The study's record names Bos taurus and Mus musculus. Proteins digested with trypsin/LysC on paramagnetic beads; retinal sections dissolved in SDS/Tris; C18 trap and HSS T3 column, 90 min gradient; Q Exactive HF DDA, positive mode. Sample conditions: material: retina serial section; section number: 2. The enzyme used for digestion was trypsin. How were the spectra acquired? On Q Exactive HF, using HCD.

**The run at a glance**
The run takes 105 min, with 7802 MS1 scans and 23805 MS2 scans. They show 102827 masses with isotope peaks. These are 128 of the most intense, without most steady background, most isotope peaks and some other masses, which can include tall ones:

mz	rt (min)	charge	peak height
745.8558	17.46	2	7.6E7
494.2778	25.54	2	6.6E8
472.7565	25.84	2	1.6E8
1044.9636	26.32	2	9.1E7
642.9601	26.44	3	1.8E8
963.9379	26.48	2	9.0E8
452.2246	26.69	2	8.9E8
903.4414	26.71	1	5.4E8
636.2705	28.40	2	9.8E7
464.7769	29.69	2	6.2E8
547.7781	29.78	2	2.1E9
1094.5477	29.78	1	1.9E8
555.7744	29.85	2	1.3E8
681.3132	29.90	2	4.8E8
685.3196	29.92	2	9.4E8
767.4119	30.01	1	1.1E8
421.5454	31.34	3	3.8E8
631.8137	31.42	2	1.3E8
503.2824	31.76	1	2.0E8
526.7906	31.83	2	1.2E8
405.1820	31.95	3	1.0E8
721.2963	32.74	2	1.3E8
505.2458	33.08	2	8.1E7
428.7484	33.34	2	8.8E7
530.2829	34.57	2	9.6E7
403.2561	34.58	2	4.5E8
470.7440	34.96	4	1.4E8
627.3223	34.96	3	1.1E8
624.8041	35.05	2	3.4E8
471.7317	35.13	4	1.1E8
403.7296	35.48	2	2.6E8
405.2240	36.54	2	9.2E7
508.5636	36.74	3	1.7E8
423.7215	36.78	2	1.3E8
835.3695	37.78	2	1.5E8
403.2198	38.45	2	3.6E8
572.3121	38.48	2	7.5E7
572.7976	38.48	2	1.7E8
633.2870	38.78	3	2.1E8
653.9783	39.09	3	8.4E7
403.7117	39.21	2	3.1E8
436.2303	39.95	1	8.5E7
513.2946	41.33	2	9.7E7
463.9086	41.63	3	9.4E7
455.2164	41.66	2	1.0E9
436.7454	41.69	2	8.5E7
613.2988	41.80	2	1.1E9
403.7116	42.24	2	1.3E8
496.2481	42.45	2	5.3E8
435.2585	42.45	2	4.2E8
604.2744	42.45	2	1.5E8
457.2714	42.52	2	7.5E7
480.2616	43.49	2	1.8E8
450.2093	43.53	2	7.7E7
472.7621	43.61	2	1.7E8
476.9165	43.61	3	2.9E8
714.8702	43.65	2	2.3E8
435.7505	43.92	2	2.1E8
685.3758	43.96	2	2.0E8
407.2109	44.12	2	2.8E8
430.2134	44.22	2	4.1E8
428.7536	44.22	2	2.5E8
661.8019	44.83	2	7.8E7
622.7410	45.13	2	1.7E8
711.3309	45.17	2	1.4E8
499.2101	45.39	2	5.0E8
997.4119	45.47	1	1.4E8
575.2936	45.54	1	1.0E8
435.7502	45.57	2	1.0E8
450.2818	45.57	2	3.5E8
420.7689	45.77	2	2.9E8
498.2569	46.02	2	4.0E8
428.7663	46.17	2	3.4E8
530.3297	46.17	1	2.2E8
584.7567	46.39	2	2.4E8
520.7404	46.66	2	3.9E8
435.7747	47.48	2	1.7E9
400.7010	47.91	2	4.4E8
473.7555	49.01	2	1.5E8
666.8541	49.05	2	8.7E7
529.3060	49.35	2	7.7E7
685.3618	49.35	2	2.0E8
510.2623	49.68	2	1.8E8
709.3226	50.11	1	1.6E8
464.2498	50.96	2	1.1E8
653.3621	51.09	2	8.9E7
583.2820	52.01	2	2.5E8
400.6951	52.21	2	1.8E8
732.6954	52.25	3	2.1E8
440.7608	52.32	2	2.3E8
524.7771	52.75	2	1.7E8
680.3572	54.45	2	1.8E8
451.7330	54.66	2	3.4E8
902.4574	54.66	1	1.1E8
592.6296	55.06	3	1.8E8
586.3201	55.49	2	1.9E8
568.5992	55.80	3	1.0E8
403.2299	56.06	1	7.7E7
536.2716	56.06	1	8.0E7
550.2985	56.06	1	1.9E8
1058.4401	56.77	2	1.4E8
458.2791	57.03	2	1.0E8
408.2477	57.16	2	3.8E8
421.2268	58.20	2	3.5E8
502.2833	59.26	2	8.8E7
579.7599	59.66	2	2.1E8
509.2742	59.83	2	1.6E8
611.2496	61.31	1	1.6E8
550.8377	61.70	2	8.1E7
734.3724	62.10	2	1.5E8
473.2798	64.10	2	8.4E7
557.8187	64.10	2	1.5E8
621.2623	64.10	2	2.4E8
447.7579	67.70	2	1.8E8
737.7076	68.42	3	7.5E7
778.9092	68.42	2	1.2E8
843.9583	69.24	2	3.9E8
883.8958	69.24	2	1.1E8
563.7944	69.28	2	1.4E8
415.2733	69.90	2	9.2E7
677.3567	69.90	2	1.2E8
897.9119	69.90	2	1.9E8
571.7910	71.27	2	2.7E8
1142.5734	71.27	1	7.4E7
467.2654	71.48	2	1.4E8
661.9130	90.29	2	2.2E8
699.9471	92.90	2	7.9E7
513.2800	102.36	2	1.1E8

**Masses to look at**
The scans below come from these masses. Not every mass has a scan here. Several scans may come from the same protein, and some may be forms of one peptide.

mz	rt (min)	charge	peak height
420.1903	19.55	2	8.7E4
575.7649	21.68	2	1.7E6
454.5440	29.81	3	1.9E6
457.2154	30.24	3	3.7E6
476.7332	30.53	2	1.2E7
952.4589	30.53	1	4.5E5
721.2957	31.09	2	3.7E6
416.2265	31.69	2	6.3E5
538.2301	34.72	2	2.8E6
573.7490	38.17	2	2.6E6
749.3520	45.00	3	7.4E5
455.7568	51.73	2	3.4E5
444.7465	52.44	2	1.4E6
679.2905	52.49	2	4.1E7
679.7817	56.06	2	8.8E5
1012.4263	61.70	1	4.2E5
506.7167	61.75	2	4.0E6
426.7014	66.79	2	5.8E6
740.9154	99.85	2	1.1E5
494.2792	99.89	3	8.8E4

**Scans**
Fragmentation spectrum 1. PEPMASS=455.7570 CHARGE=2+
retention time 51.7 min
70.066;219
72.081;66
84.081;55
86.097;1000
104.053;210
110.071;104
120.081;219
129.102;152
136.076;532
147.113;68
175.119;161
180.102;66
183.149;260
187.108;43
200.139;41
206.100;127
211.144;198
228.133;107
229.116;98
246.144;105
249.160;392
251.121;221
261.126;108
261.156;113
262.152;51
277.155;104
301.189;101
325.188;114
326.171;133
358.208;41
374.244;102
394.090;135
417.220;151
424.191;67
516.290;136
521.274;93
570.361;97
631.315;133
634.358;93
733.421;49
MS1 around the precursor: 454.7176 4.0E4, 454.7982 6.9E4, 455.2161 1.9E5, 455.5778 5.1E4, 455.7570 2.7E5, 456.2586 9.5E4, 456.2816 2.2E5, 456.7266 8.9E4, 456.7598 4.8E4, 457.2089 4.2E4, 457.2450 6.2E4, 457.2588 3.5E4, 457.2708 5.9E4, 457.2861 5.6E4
Match: IYIM(ox)LNK
Assignment confidence: very likely
Source protein: Rhodopsin (Rho, P15409)
Assigned peaks: {"84.08": "Imm-K-NH3", "86.10": "Imm-L/I", "104.05": "Imm-M", "129.10": "y1-H2O", "136.08": "Imm-Y", "147.11": "y1", "200.14": "int. LN-CO", "228.13": "int. LN", "249.16": "a2", "261.13": "int. IM(ox)", "261.16": "y2", "277.16": "b2", "374.24": "y3", "424.19": "int. YIM(ox)", "521.27": "y4", "570.36": "y5-CH4SO", "634.36": "y5", "733.42": "y6-CH4SO"}

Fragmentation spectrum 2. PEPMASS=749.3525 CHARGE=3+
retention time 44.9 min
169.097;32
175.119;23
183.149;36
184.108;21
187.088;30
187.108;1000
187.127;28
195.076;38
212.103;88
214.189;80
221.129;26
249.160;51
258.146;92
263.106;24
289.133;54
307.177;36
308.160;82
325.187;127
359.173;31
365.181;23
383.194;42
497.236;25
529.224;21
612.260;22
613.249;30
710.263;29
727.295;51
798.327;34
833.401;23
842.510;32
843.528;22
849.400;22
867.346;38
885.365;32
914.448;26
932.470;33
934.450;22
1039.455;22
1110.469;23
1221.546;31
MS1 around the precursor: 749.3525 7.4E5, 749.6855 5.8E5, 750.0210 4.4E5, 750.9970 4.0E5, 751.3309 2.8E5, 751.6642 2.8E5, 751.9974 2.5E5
Match: NPLGDDDASATASKTETSQVAPA
Assignment confidence: very likely
Source protein: Rhodopsin (Rho, P15409)
Assigned peaks: {"169.10": "y2-H2O", "184.11": "a2", "187.11": "y2", "195.08": "b2-NH3", "212.10": "b2", "258.15": "y3", "307.18": "b3-H2O", "308.16": "b3-NH3", "325.19": "b3", "365.18": "b4-NH3", "383.19": "int. PLGD", "497.24": "b5", "612.26": "b6", "613.25": "int. PLGDDD", "710.26": "b7-NH3", "727.30": "b7", "798.33": "b8", "867.35": "b9-H2O", "885.37": "b9", "1110.47": "b12-H2O"}

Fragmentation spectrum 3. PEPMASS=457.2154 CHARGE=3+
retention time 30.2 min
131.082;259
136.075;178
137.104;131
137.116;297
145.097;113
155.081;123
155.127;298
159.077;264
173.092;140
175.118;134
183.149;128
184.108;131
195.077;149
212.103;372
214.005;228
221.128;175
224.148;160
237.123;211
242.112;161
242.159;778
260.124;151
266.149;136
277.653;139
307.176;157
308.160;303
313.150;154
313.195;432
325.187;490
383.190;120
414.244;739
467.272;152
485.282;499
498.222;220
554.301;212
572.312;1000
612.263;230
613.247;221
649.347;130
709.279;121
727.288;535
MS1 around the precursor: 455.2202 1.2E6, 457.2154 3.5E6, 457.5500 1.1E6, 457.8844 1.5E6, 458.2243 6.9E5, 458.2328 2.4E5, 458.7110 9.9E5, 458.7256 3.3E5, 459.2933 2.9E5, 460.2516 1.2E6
Relative to scan 2, the neutral mass is about 876.41 Da lighter. Shared peaks include scan 2's b2, b3, b6 and b7.
Match: NPLGDDDASATASK(+8)
Assignment confidence: near certain
Source protein: Rhodopsin (Rho, P15409)
Assigned peaks: {"131.08": "int. AS-CO", "137.12": "y1-H2O", "145.10": "int. AT-CO", "155.08": "int. AT-H2O", "155.13": "y1", "159.08": "int. AS", "173.09": "int. AT", "184.11": "a2", "195.08": "b2-NH3", "212.10": "b2", "224.15": "y2-H2O", "242.11": "int. SAT-H2O", "242.16": "y2", "260.12": "int. SAT", "277.65": "y6-H2O++", "307.18": "b3-H2O", "308.16": "b3-NH3", "313.20": "y3", "325.19": "b3", "383.19": "int. PLGD", "414.24": "y4", "467.27": "y5-H2O", "485.28": "y5", "498.22": "int. PLGDD", "554.30": "y6-H2O", "572.31": "y6", "612.26": "b6", "613.25": "int. PLGDDD", "709.28": "b7-H2O", "727.29": "b7"}

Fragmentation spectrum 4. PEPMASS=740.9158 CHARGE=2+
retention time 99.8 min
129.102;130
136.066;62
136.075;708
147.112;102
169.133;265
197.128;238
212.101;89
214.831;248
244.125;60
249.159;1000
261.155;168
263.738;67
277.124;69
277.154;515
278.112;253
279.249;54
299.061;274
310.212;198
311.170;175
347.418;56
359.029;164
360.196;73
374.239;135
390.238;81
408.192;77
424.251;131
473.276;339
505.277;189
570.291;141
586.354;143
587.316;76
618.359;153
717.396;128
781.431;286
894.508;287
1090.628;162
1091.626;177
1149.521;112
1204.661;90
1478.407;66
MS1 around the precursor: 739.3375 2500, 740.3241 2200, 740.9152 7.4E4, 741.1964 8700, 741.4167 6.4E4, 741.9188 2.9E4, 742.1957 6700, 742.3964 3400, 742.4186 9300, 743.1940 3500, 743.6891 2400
Relative to scan 1, the neutral mass is about 570.32 Da heavier. Shared peaks include scan 1's b2, y1, y2 and y3. Moved by the same mass: scan 1's y5 to 1204.66 (y10 here).
Match: IYNPVIYIMLNK
Assignment confidence: near certain
Source protein: Rhodopsin (Rho, P15409)
Assigned peaks: {"129.10": "y1-H2O", "136.08": "Imm-Y", "147.11": "y1", "169.13": "int. PV-CO", "197.13": "int. PV", "212.10": "int. NP", "244.13": "y2-NH3", "249.16": "a2", "261.16": "y2", "277.15": "b2", "278.11": "int. YN", "310.21": "int. PVI", "311.17": "int. NPV", "374.24": "y3", "390.24": "int. IYI", "408.19": "int. YIM", "424.25": "int. NPVI", "473.28": "int. PVIY", "505.28": "y4", "570.29": "b5-NH3", "586.35": "int. PVIYI", "587.32": "b5", "618.36": "y5", "717.40": "int. PVIYIM", "781.43": "y6", "894.51": "y7", "1090.63": "y9", "1091.63": "y9 M+1", "1204.66": "y10"}

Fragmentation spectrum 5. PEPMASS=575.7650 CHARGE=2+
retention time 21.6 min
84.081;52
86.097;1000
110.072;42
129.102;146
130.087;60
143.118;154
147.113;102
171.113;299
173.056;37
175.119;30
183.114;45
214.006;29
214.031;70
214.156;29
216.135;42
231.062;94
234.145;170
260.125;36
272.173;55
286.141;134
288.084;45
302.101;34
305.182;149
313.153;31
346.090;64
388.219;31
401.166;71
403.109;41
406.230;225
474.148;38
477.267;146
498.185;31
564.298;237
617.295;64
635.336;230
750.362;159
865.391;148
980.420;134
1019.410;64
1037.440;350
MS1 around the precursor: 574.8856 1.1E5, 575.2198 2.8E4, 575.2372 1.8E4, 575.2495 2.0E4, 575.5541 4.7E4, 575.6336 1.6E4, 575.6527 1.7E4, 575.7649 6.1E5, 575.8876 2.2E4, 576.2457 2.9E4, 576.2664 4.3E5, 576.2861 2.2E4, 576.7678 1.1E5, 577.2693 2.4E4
Match: LGDDDASATASK
Assignment confidence: near certain
Source protein: Rhodopsin (Rho, P15409)
Assigned peaks: {"84.08": "Imm-K-NH3", "86.10": "Imm-L/I", "129.10": "y1-H2O", "130.09": "y1-NH3", "143.12": "a2", "147.11": "y1", "171.11": "b2", "173.06": "int. GD", "216.14": "y2-H2O", "231.06": "int. DD", "234.15": "y2", "260.13": "int. SAT", "286.14": "b3", "288.08": "int. GDD", "302.10": "int. DDA", "305.18": "y3", "346.09": "int. DDD", "388.22": "y4-H2O", "401.17": "b4", "403.11": "int. GDDD", "406.23": "y4", "477.27": "y5", "498.19": "b5-H2O", "564.30": "y6", "635.34": "y7", "750.36": "y8", "865.39": "y9", "980.42": "y10", "1037.44": "y11"}

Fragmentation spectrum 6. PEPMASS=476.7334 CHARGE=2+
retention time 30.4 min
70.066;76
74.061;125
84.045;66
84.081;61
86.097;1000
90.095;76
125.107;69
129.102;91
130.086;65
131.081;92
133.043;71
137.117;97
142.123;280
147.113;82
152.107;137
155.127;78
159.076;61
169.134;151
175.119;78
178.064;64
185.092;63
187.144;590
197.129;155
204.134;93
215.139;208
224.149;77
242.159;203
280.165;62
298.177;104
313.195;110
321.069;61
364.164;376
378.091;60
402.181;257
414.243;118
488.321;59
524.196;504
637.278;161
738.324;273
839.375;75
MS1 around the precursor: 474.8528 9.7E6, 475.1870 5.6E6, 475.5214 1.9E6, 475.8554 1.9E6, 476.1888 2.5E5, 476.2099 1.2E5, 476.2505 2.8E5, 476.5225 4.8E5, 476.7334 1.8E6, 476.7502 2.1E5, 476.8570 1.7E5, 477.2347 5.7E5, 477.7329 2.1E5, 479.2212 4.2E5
Match: LTTLC(cam)C(cam)GK
Assignment confidence: near certain
Source protein: Rhodopsin (Rho, P15409)
Assigned peaks: {"74.06": "Imm-T", "84.08": "Imm-K-NH3", "86.10": "Imm-L/I", "129.10": "y1-H2O", "130.09": "y1-NH3", "133.04": "Imm-C(cam)", "147.11": "y1", "187.14": "a2", "197.13": "b2-H2O", "204.13": "y2", "215.14": "b2", "298.18": "b3-H2O", "321.07": "int. C(cam)C(cam)", "364.16": "y3", "378.09": "int. C(cam)C(cam)G", "524.20": "y4", "637.28": "y5", "738.32": "y6", "839.38": "y7"}

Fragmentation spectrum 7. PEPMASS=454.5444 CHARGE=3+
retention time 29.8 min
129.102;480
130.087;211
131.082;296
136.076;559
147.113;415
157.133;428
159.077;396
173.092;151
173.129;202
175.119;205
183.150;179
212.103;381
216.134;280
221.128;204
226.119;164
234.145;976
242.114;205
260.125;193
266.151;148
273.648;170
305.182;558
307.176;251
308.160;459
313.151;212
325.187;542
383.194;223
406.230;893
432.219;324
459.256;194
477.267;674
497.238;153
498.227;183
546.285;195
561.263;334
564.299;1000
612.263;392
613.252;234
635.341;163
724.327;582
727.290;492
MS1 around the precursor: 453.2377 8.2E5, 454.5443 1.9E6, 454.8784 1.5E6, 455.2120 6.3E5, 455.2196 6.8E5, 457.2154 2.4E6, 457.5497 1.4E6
Compared with scan 3, the neutral mass is about 8.01 Da lighter. Recurring here: that scan's b2, b3, b6 and b7. Moved by the same mass: that scan's y1 to 147.11, y2 to 234.15, y3 to 305.18, y4 to 406.23, y5 to 477.27.
Match: NPLGDDDASATASK
Assignment confidence: near certain
Source protein: Rhodopsin (Rho, P15409)
Assigned peaks: {"129.10": "y1-H2O", "130.09": "y1-NH3", "131.08": "int. AS-CO", "147.11": "y1", "159.08": "int. AS", "173.09": "int. AT", "212.10": "b2", "216.13": "y2-H2O", "234.15": "y2", "242.11": "int. SAT-H2O", "260.13": "int. SAT", "273.65": "y6-H2O++", "305.18": "y3", "307.18": "b3-H2O", "308.16": "b3-NH3", "325.19": "b3", "383.19": "int. PLGD", "406.23": "y4", "459.26": "y5-H2O", "477.27": "y5", "497.24": "b5", "546.29": "y6-H2O", "564.30": "y6", "612.26": "b6", "635.34": "y7", "727.29": "b7"}

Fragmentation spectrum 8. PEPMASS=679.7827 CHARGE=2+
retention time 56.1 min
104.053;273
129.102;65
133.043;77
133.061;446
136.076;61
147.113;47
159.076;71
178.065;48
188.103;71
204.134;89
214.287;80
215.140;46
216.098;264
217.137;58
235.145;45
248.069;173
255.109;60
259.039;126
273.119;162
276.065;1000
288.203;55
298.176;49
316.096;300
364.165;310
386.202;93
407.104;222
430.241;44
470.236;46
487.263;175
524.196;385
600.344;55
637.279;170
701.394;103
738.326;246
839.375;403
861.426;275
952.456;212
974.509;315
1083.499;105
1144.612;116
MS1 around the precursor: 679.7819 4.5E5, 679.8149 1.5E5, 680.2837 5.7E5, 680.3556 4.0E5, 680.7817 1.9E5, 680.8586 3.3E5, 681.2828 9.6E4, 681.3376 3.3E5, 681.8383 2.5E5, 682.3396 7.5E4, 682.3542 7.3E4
Against scan 6, the neutral mass is about 406.10 Da heavier. Recurring here: scan 6's y1, y2, y3, y4, y5, y6 and y7.
Match: N(deam)C(cam)MLTTLC(cam)C(cam)GK
Assignment confidence: near certain
Source protein: Rhodopsin (Rho, P15409)
Assigned peaks: {"104.05": "Imm-M", "129.10": "y1-H2O", "133.04": "Imm-C(cam)", "147.11": "y1", "204.13": "y2", "215.14": "int. LT", "248.07": "a2", "259.04": "b2-NH3", "276.07": "b2", "364.17": "y3", "407.10": "b3", "524.20": "y4", "637.28": "y5", "738.33": "y6", "839.38": "y7", "952.46": "y8", "1083.50": "y9"}

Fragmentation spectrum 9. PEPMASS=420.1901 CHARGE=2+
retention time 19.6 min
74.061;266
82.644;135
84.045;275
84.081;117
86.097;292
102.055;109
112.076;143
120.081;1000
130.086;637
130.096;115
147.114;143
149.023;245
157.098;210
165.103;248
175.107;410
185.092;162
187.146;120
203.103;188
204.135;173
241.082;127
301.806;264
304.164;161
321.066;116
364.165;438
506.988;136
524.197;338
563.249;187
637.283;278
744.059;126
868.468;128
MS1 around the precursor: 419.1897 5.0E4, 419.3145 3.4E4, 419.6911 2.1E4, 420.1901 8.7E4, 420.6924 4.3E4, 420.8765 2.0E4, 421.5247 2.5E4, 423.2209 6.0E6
Relative to scan 6, this peptide measures about 113.09 Da lighter. Shared peaks include that scan's y1, y2, y3, y4 and y5.
Match: TTLC(cam)C(cam)GK
Assignment confidence: near certain
Source protein: Rhodopsin (Rho, P15409)
Assigned peaks: {"74.06": "a1", "84.08": "Imm-K-NH3", "86.10": "Imm-L/I", "130.09": "y1-NH3", "147.11": "y1", "175.11": "a2", "185.09": "b2-H2O", "203.10": "b2", "204.14": "y2", "364.17": "y3", "524.20": "y4", "637.28": "y5"}

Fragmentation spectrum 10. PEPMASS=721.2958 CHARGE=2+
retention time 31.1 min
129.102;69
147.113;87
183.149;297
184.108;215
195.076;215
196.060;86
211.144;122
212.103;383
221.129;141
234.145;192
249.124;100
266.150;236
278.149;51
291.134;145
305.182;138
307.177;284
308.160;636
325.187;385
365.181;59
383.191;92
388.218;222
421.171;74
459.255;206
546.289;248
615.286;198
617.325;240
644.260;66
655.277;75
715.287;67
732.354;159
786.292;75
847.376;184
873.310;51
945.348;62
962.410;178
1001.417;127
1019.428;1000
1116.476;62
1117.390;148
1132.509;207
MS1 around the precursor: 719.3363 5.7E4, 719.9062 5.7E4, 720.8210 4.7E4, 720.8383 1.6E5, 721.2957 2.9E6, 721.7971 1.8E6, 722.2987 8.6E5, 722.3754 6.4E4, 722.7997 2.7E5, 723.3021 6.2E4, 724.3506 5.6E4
Relative to scan 7, this peptide measures about 79.97 Da heavier. Recurring here: scan 7's b2, b3, y1, y2 and y3. Shifted by that mass: that scan's y6 to 644.26.
Match: NPLGDDDASAT(ph)ASK
Assignment confidence: very likely
Other candidates: NPLGDDDAS(ph)ATASK [long shot]
Too few site-determining ions to place the modification firmly.
Source protein: Rhodopsin (Rho, P15409)
Assigned peaks (top candidate): {"129.10": "y1-H2O", "147.11": "y1", "183.15": "int. PL-CO", "184.11": "a2", "195.08": "b2-NH3", "211.14": "int. PL", "212.10": "b2", "234.15": "y2", "305.18": "y3", "307.18": "b3-H2O", "308.16": "b3-NH3", "325.19": "b3", "365.18": "b4-NH3", "383.19": "int. PLGD", "388.22": "y4-H3PO4", "459.26": "y5-H3PO4", "546.29": "y6-H3PO4", "615.29": "y13-H3PO4++", "617.33": "y7-H3PO4", "644.26": "y6", "732.35": "y8-H3PO4", "847.38": "y9-H3PO4", "945.35": "y9", "962.41": "y10-H3PO4", "1019.43": "y11-H3PO4", "1132.51": "y12-H3PO4"}

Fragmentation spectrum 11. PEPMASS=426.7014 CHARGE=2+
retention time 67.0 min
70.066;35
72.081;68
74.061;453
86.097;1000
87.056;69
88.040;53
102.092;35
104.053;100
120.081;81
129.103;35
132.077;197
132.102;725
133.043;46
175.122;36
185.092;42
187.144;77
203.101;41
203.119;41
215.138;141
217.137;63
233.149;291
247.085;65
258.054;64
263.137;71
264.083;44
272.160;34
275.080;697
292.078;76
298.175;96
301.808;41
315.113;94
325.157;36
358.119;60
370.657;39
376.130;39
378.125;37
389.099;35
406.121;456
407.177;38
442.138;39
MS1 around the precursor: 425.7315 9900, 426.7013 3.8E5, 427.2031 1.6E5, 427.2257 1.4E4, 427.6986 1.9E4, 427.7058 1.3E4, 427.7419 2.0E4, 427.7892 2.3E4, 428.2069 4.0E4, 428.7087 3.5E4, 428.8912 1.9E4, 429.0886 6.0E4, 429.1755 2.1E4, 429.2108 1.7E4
Match: NC(cam)MLTTL
Assignment confidence: likely
Source protein: Rhodopsin (Rho, P15409), if the peptide is right
Assigned peaks: {"74.06": "Imm-T", "86.10": "Imm-L/I", "87.06": "a1", "104.05": "Imm-M", "132.10": "y1", "133.04": "Imm-C(cam)", "185.09": "int. TT-H2O", "203.10": "int. TT", "215.14": "y2-H2O", "233.15": "y2", "247.09": "a2", "258.05": "b2-NH3", "264.08": "int. C(cam)M-CO", "275.08": "b2", "292.08": "int. C(cam)M", "378.13": "a3", "389.10": "b3-NH3", "406.12": "b3"}

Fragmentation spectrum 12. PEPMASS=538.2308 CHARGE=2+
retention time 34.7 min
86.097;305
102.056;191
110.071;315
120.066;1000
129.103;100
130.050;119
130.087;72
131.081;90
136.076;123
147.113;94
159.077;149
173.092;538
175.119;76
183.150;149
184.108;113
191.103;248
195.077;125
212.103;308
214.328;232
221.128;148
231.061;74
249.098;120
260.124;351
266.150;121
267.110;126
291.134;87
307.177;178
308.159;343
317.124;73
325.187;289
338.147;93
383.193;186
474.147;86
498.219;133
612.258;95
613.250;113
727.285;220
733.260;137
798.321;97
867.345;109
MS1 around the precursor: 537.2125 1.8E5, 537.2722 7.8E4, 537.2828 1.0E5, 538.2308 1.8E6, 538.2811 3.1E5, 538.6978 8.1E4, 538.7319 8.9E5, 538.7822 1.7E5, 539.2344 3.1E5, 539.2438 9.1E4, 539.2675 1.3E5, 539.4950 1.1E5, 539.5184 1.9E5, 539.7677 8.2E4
Compared with scan 7, this peptide measures about 286.16 Da lighter. The peaks in common include that scan's b2, b3, b6 and b7. Shifted by that mass: scan 7's y4 to 120.07 (y1 here), y5 to 191.10 (y2 here).
Match: NPLGDDDASAT
Assignment confidence: near certain
Source protein: Rhodopsin (Rho, P15409)
Assigned peaks: {"86.10": "Imm-L/I", "102.06": "y1-H2O", "120.07": "y1", "131.08": "int. AS-CO", "159.08": "int. AS", "173.09": "y2-H2O", "184.11": "a2", "191.10": "y2", "195.08": "b2-NH3", "212.10": "b2", "231.06": "int. DD", "260.12": "y3-H2O", "307.18": "b3-H2O", "308.16": "b3-NH3", "325.19": "b3", "383.19": "int. PLGD", "498.22": "int. PLGDD", "612.26": "b6", "613.25": "int. PLGDDD", "727.29": "b7", "733.26": "y8-H2O", "798.32": "b8", "867.35": "b9-H2O"}

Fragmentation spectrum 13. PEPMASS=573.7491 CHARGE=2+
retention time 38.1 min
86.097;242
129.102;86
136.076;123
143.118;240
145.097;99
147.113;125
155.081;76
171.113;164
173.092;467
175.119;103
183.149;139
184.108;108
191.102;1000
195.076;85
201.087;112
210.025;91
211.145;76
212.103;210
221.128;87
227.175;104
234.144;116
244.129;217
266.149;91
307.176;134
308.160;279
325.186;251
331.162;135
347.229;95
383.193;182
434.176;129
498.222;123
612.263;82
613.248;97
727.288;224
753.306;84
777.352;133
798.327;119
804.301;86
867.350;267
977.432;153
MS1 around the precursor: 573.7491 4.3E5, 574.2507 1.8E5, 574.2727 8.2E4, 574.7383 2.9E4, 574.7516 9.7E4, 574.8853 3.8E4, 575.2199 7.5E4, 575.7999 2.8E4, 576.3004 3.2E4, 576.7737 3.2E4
Relative to scan 12, the neutral mass is about 71.04 Da heavier. Recurring here: that scan's b2, b3, b6, b7 and b8. Moved by the same mass: that scan's y1 to 191.10 (y2 here).
Match: NPLGDDDASATA
Assignment confidence: near certain
Source protein: Rhodopsin (Rho, P15409)
Assigned peaks: {"86.10": "Imm-L/I", "143.12": "int. LG-CO", "171.11": "int. LG", "173.09": "y2-H2O", "183.15": "int. PL-CO", "184.11": "a2", "191.10": "y2", "195.08": "b2-NH3", "211.15": "int. PL", "212.10": "b2", "244.13": "y3-H2O", "307.18": "b3-H2O", "308.16": "b3-NH3", "325.19": "b3", "331.16": "y4-H2O", "383.19": "int. PLGD", "498.22": "int. PLGDD", "612.26": "b6", "613.25": "int. PLGDDD", "727.29": "b7", "798.33": "b8", "804.30": "y9-H2O", "867.35": "b9-H2O"}

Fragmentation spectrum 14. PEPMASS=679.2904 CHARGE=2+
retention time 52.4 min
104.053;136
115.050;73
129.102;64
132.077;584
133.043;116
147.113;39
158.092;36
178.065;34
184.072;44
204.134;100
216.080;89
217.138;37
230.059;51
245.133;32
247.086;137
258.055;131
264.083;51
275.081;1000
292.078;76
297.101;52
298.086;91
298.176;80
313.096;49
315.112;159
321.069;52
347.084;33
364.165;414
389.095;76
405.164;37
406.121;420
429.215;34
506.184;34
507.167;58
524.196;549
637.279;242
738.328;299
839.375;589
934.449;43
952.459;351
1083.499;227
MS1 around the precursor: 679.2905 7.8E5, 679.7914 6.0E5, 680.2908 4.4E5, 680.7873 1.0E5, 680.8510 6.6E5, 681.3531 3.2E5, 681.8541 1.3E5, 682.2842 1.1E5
Relative to scan 8, the neutral mass is about 0.98 Da lighter. Shared peaks include scan 8's y2, y3, y4, y5, y6, y7, y8 and y9. Moved by the same mass: that scan's b2 to 275.08, b3 to 406.12.
Match: NC(cam)MLTTLC(cam)C(cam)GK
Assignment confidence: near certain
Source protein: Rhodopsin (Rho, P15409)
Assigned peaks: {"104.05": "Imm-M", "129.10": "y1-H2O", "133.04": "Imm-C(cam)", "147.11": "y1", "204.13": "y2", "217.14": "int. ML-CO", "245.13": "int. ML", "247.09": "a2", "258.06": "b2-NH3", "264.08": "int. C(cam)M-CO", "275.08": "b2", "292.08": "int. C(cam)M", "321.07": "int. C(cam)C(cam)", "364.17": "y3", "389.10": "b3-NH3", "405.16": "int. C(cam)ML", "406.12": "b3", "506.18": "y4-H2O", "507.17": "y4-NH3", "524.20": "y4", "637.28": "y5", "738.33": "y6", "839.38": "y7", "934.45": "y8-H2O", "952.46": "y8", "1083.50": "y9"}

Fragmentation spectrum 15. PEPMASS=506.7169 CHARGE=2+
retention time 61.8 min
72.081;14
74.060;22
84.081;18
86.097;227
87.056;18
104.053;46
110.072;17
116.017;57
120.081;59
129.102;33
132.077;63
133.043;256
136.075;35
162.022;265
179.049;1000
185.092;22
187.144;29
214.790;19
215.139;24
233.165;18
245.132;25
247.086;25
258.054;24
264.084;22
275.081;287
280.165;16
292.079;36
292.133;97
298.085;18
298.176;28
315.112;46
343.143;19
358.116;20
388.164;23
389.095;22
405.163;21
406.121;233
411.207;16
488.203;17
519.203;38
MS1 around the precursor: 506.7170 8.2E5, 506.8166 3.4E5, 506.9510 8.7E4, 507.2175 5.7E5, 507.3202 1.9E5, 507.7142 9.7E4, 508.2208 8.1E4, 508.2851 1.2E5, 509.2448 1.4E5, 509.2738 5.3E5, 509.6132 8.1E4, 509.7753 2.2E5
Relative to scan 14, the neutral mass is about 345.15 Da lighter. Shared peaks include scan 14's b2 and b3. Shifted by that mass: that scan's y4 to 179.05 (y1 here), y5 to 292.13 (y2 here).
Match: NC(cam)MLTTLC(cam)
Assignment confidence: near certain
Source protein: Rhodopsin (Rho, P15409)
Assigned peaks: {"74.06": "Imm-T", "86.10": "Imm-L/I", "87.06": "a1", "104.05": "Imm-M", "133.04": "Imm-C(cam)", "179.05": "y1", "187.14": "int. LT-CO", "215.14": "int. LT", "245.13": "int. ML", "247.09": "a2", "258.05": "b2-NH3", "264.08": "int. C(cam)M-CO", "275.08": "b2", "292.08": "int. C(cam)M", "292.13": "y2", "389.10": "b3-NH3", "405.16": "int. C(cam)ML", "406.12": "b3", "519.20": "b4"}

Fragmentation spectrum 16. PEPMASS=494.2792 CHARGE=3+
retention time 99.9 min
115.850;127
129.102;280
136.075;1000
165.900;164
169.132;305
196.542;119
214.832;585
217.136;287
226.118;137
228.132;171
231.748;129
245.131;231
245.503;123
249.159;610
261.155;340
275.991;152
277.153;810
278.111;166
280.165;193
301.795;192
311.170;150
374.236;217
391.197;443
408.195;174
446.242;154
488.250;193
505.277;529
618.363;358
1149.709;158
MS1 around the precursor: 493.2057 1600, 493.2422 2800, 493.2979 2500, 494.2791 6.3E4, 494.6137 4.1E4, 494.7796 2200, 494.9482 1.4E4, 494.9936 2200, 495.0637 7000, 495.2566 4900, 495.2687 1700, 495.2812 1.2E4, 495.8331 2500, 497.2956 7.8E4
The same neutral mass as scan 4, at another charge and at about the same time. Recurring here: that scan's b2, y2, y3, y4 and y5.
Match: IYNPVIYIMLNK
Assignment confidence: near certain
Source protein: Rhodopsin (Rho, P15409)
Assigned peaks: {"129.10": "y1-H2O", "136.08": "Imm-Y", "217.14": "int. IM-CO", "228.13": "int. LN", "245.13": "int. IM", "249.16": "a2", "261.16": "y2", "277.15": "b2", "278.11": "int. YN", "311.17": "int. NPV", "374.24": "y3", "391.20": "b3", "408.20": "int. YIM", "488.25": "b4", "505.28": "y4", "618.36": "y5"}

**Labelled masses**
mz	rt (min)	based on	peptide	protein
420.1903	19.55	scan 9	TTLC(cam)C(cam)GK	Rho
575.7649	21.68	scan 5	LGDDDASATASK	Rho
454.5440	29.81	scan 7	NPLGDDDASATASK	Rho
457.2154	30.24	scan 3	NPLGDDDASATASK(+8)	Rho
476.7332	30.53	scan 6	LTTLC(cam)C(cam)GK	Rho
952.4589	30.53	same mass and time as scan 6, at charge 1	LTTLC(cam)C(cam)GK	Rho
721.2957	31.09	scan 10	NPLGDDDASAT(ph)ASK (site uncertain)	Rho
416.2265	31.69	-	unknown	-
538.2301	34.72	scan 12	NPLGDDDASAT	Rho
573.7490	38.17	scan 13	NPLGDDDASATA	Rho
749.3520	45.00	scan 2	NPLGDDDASATASKTETSQVAPA	Rho
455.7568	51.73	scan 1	IYIM(ox)LNK	Rho
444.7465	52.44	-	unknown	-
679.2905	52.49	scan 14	NC(cam)MLTTLC(cam)C(cam)GK	Rho
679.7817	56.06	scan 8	N(deam)C(cam)MLTTLC(cam)C(cam)GK	Rho
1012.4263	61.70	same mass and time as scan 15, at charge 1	NC(cam)MLTTLC(cam)	Rho
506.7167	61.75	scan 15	NC(cam)MLTTLC(cam)	Rho
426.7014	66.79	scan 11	NC(cam)MLTTL (uncertain)	Rho, if the peptide is right
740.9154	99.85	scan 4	IYNPVIYIMLNK	Rho
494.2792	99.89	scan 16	IYNPVIYIMLNK	Rho

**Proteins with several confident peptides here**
- Scans 1, 2, 3, 4, 5, 6, 7, 8, 9, 10, 12, 13, 14, 15 and 16: 11 peptides of Rhodopsin (Rho, P15409). These scans cover residues 300-311 and 315-348 of its 348 residues. Scan 11 may belong here too.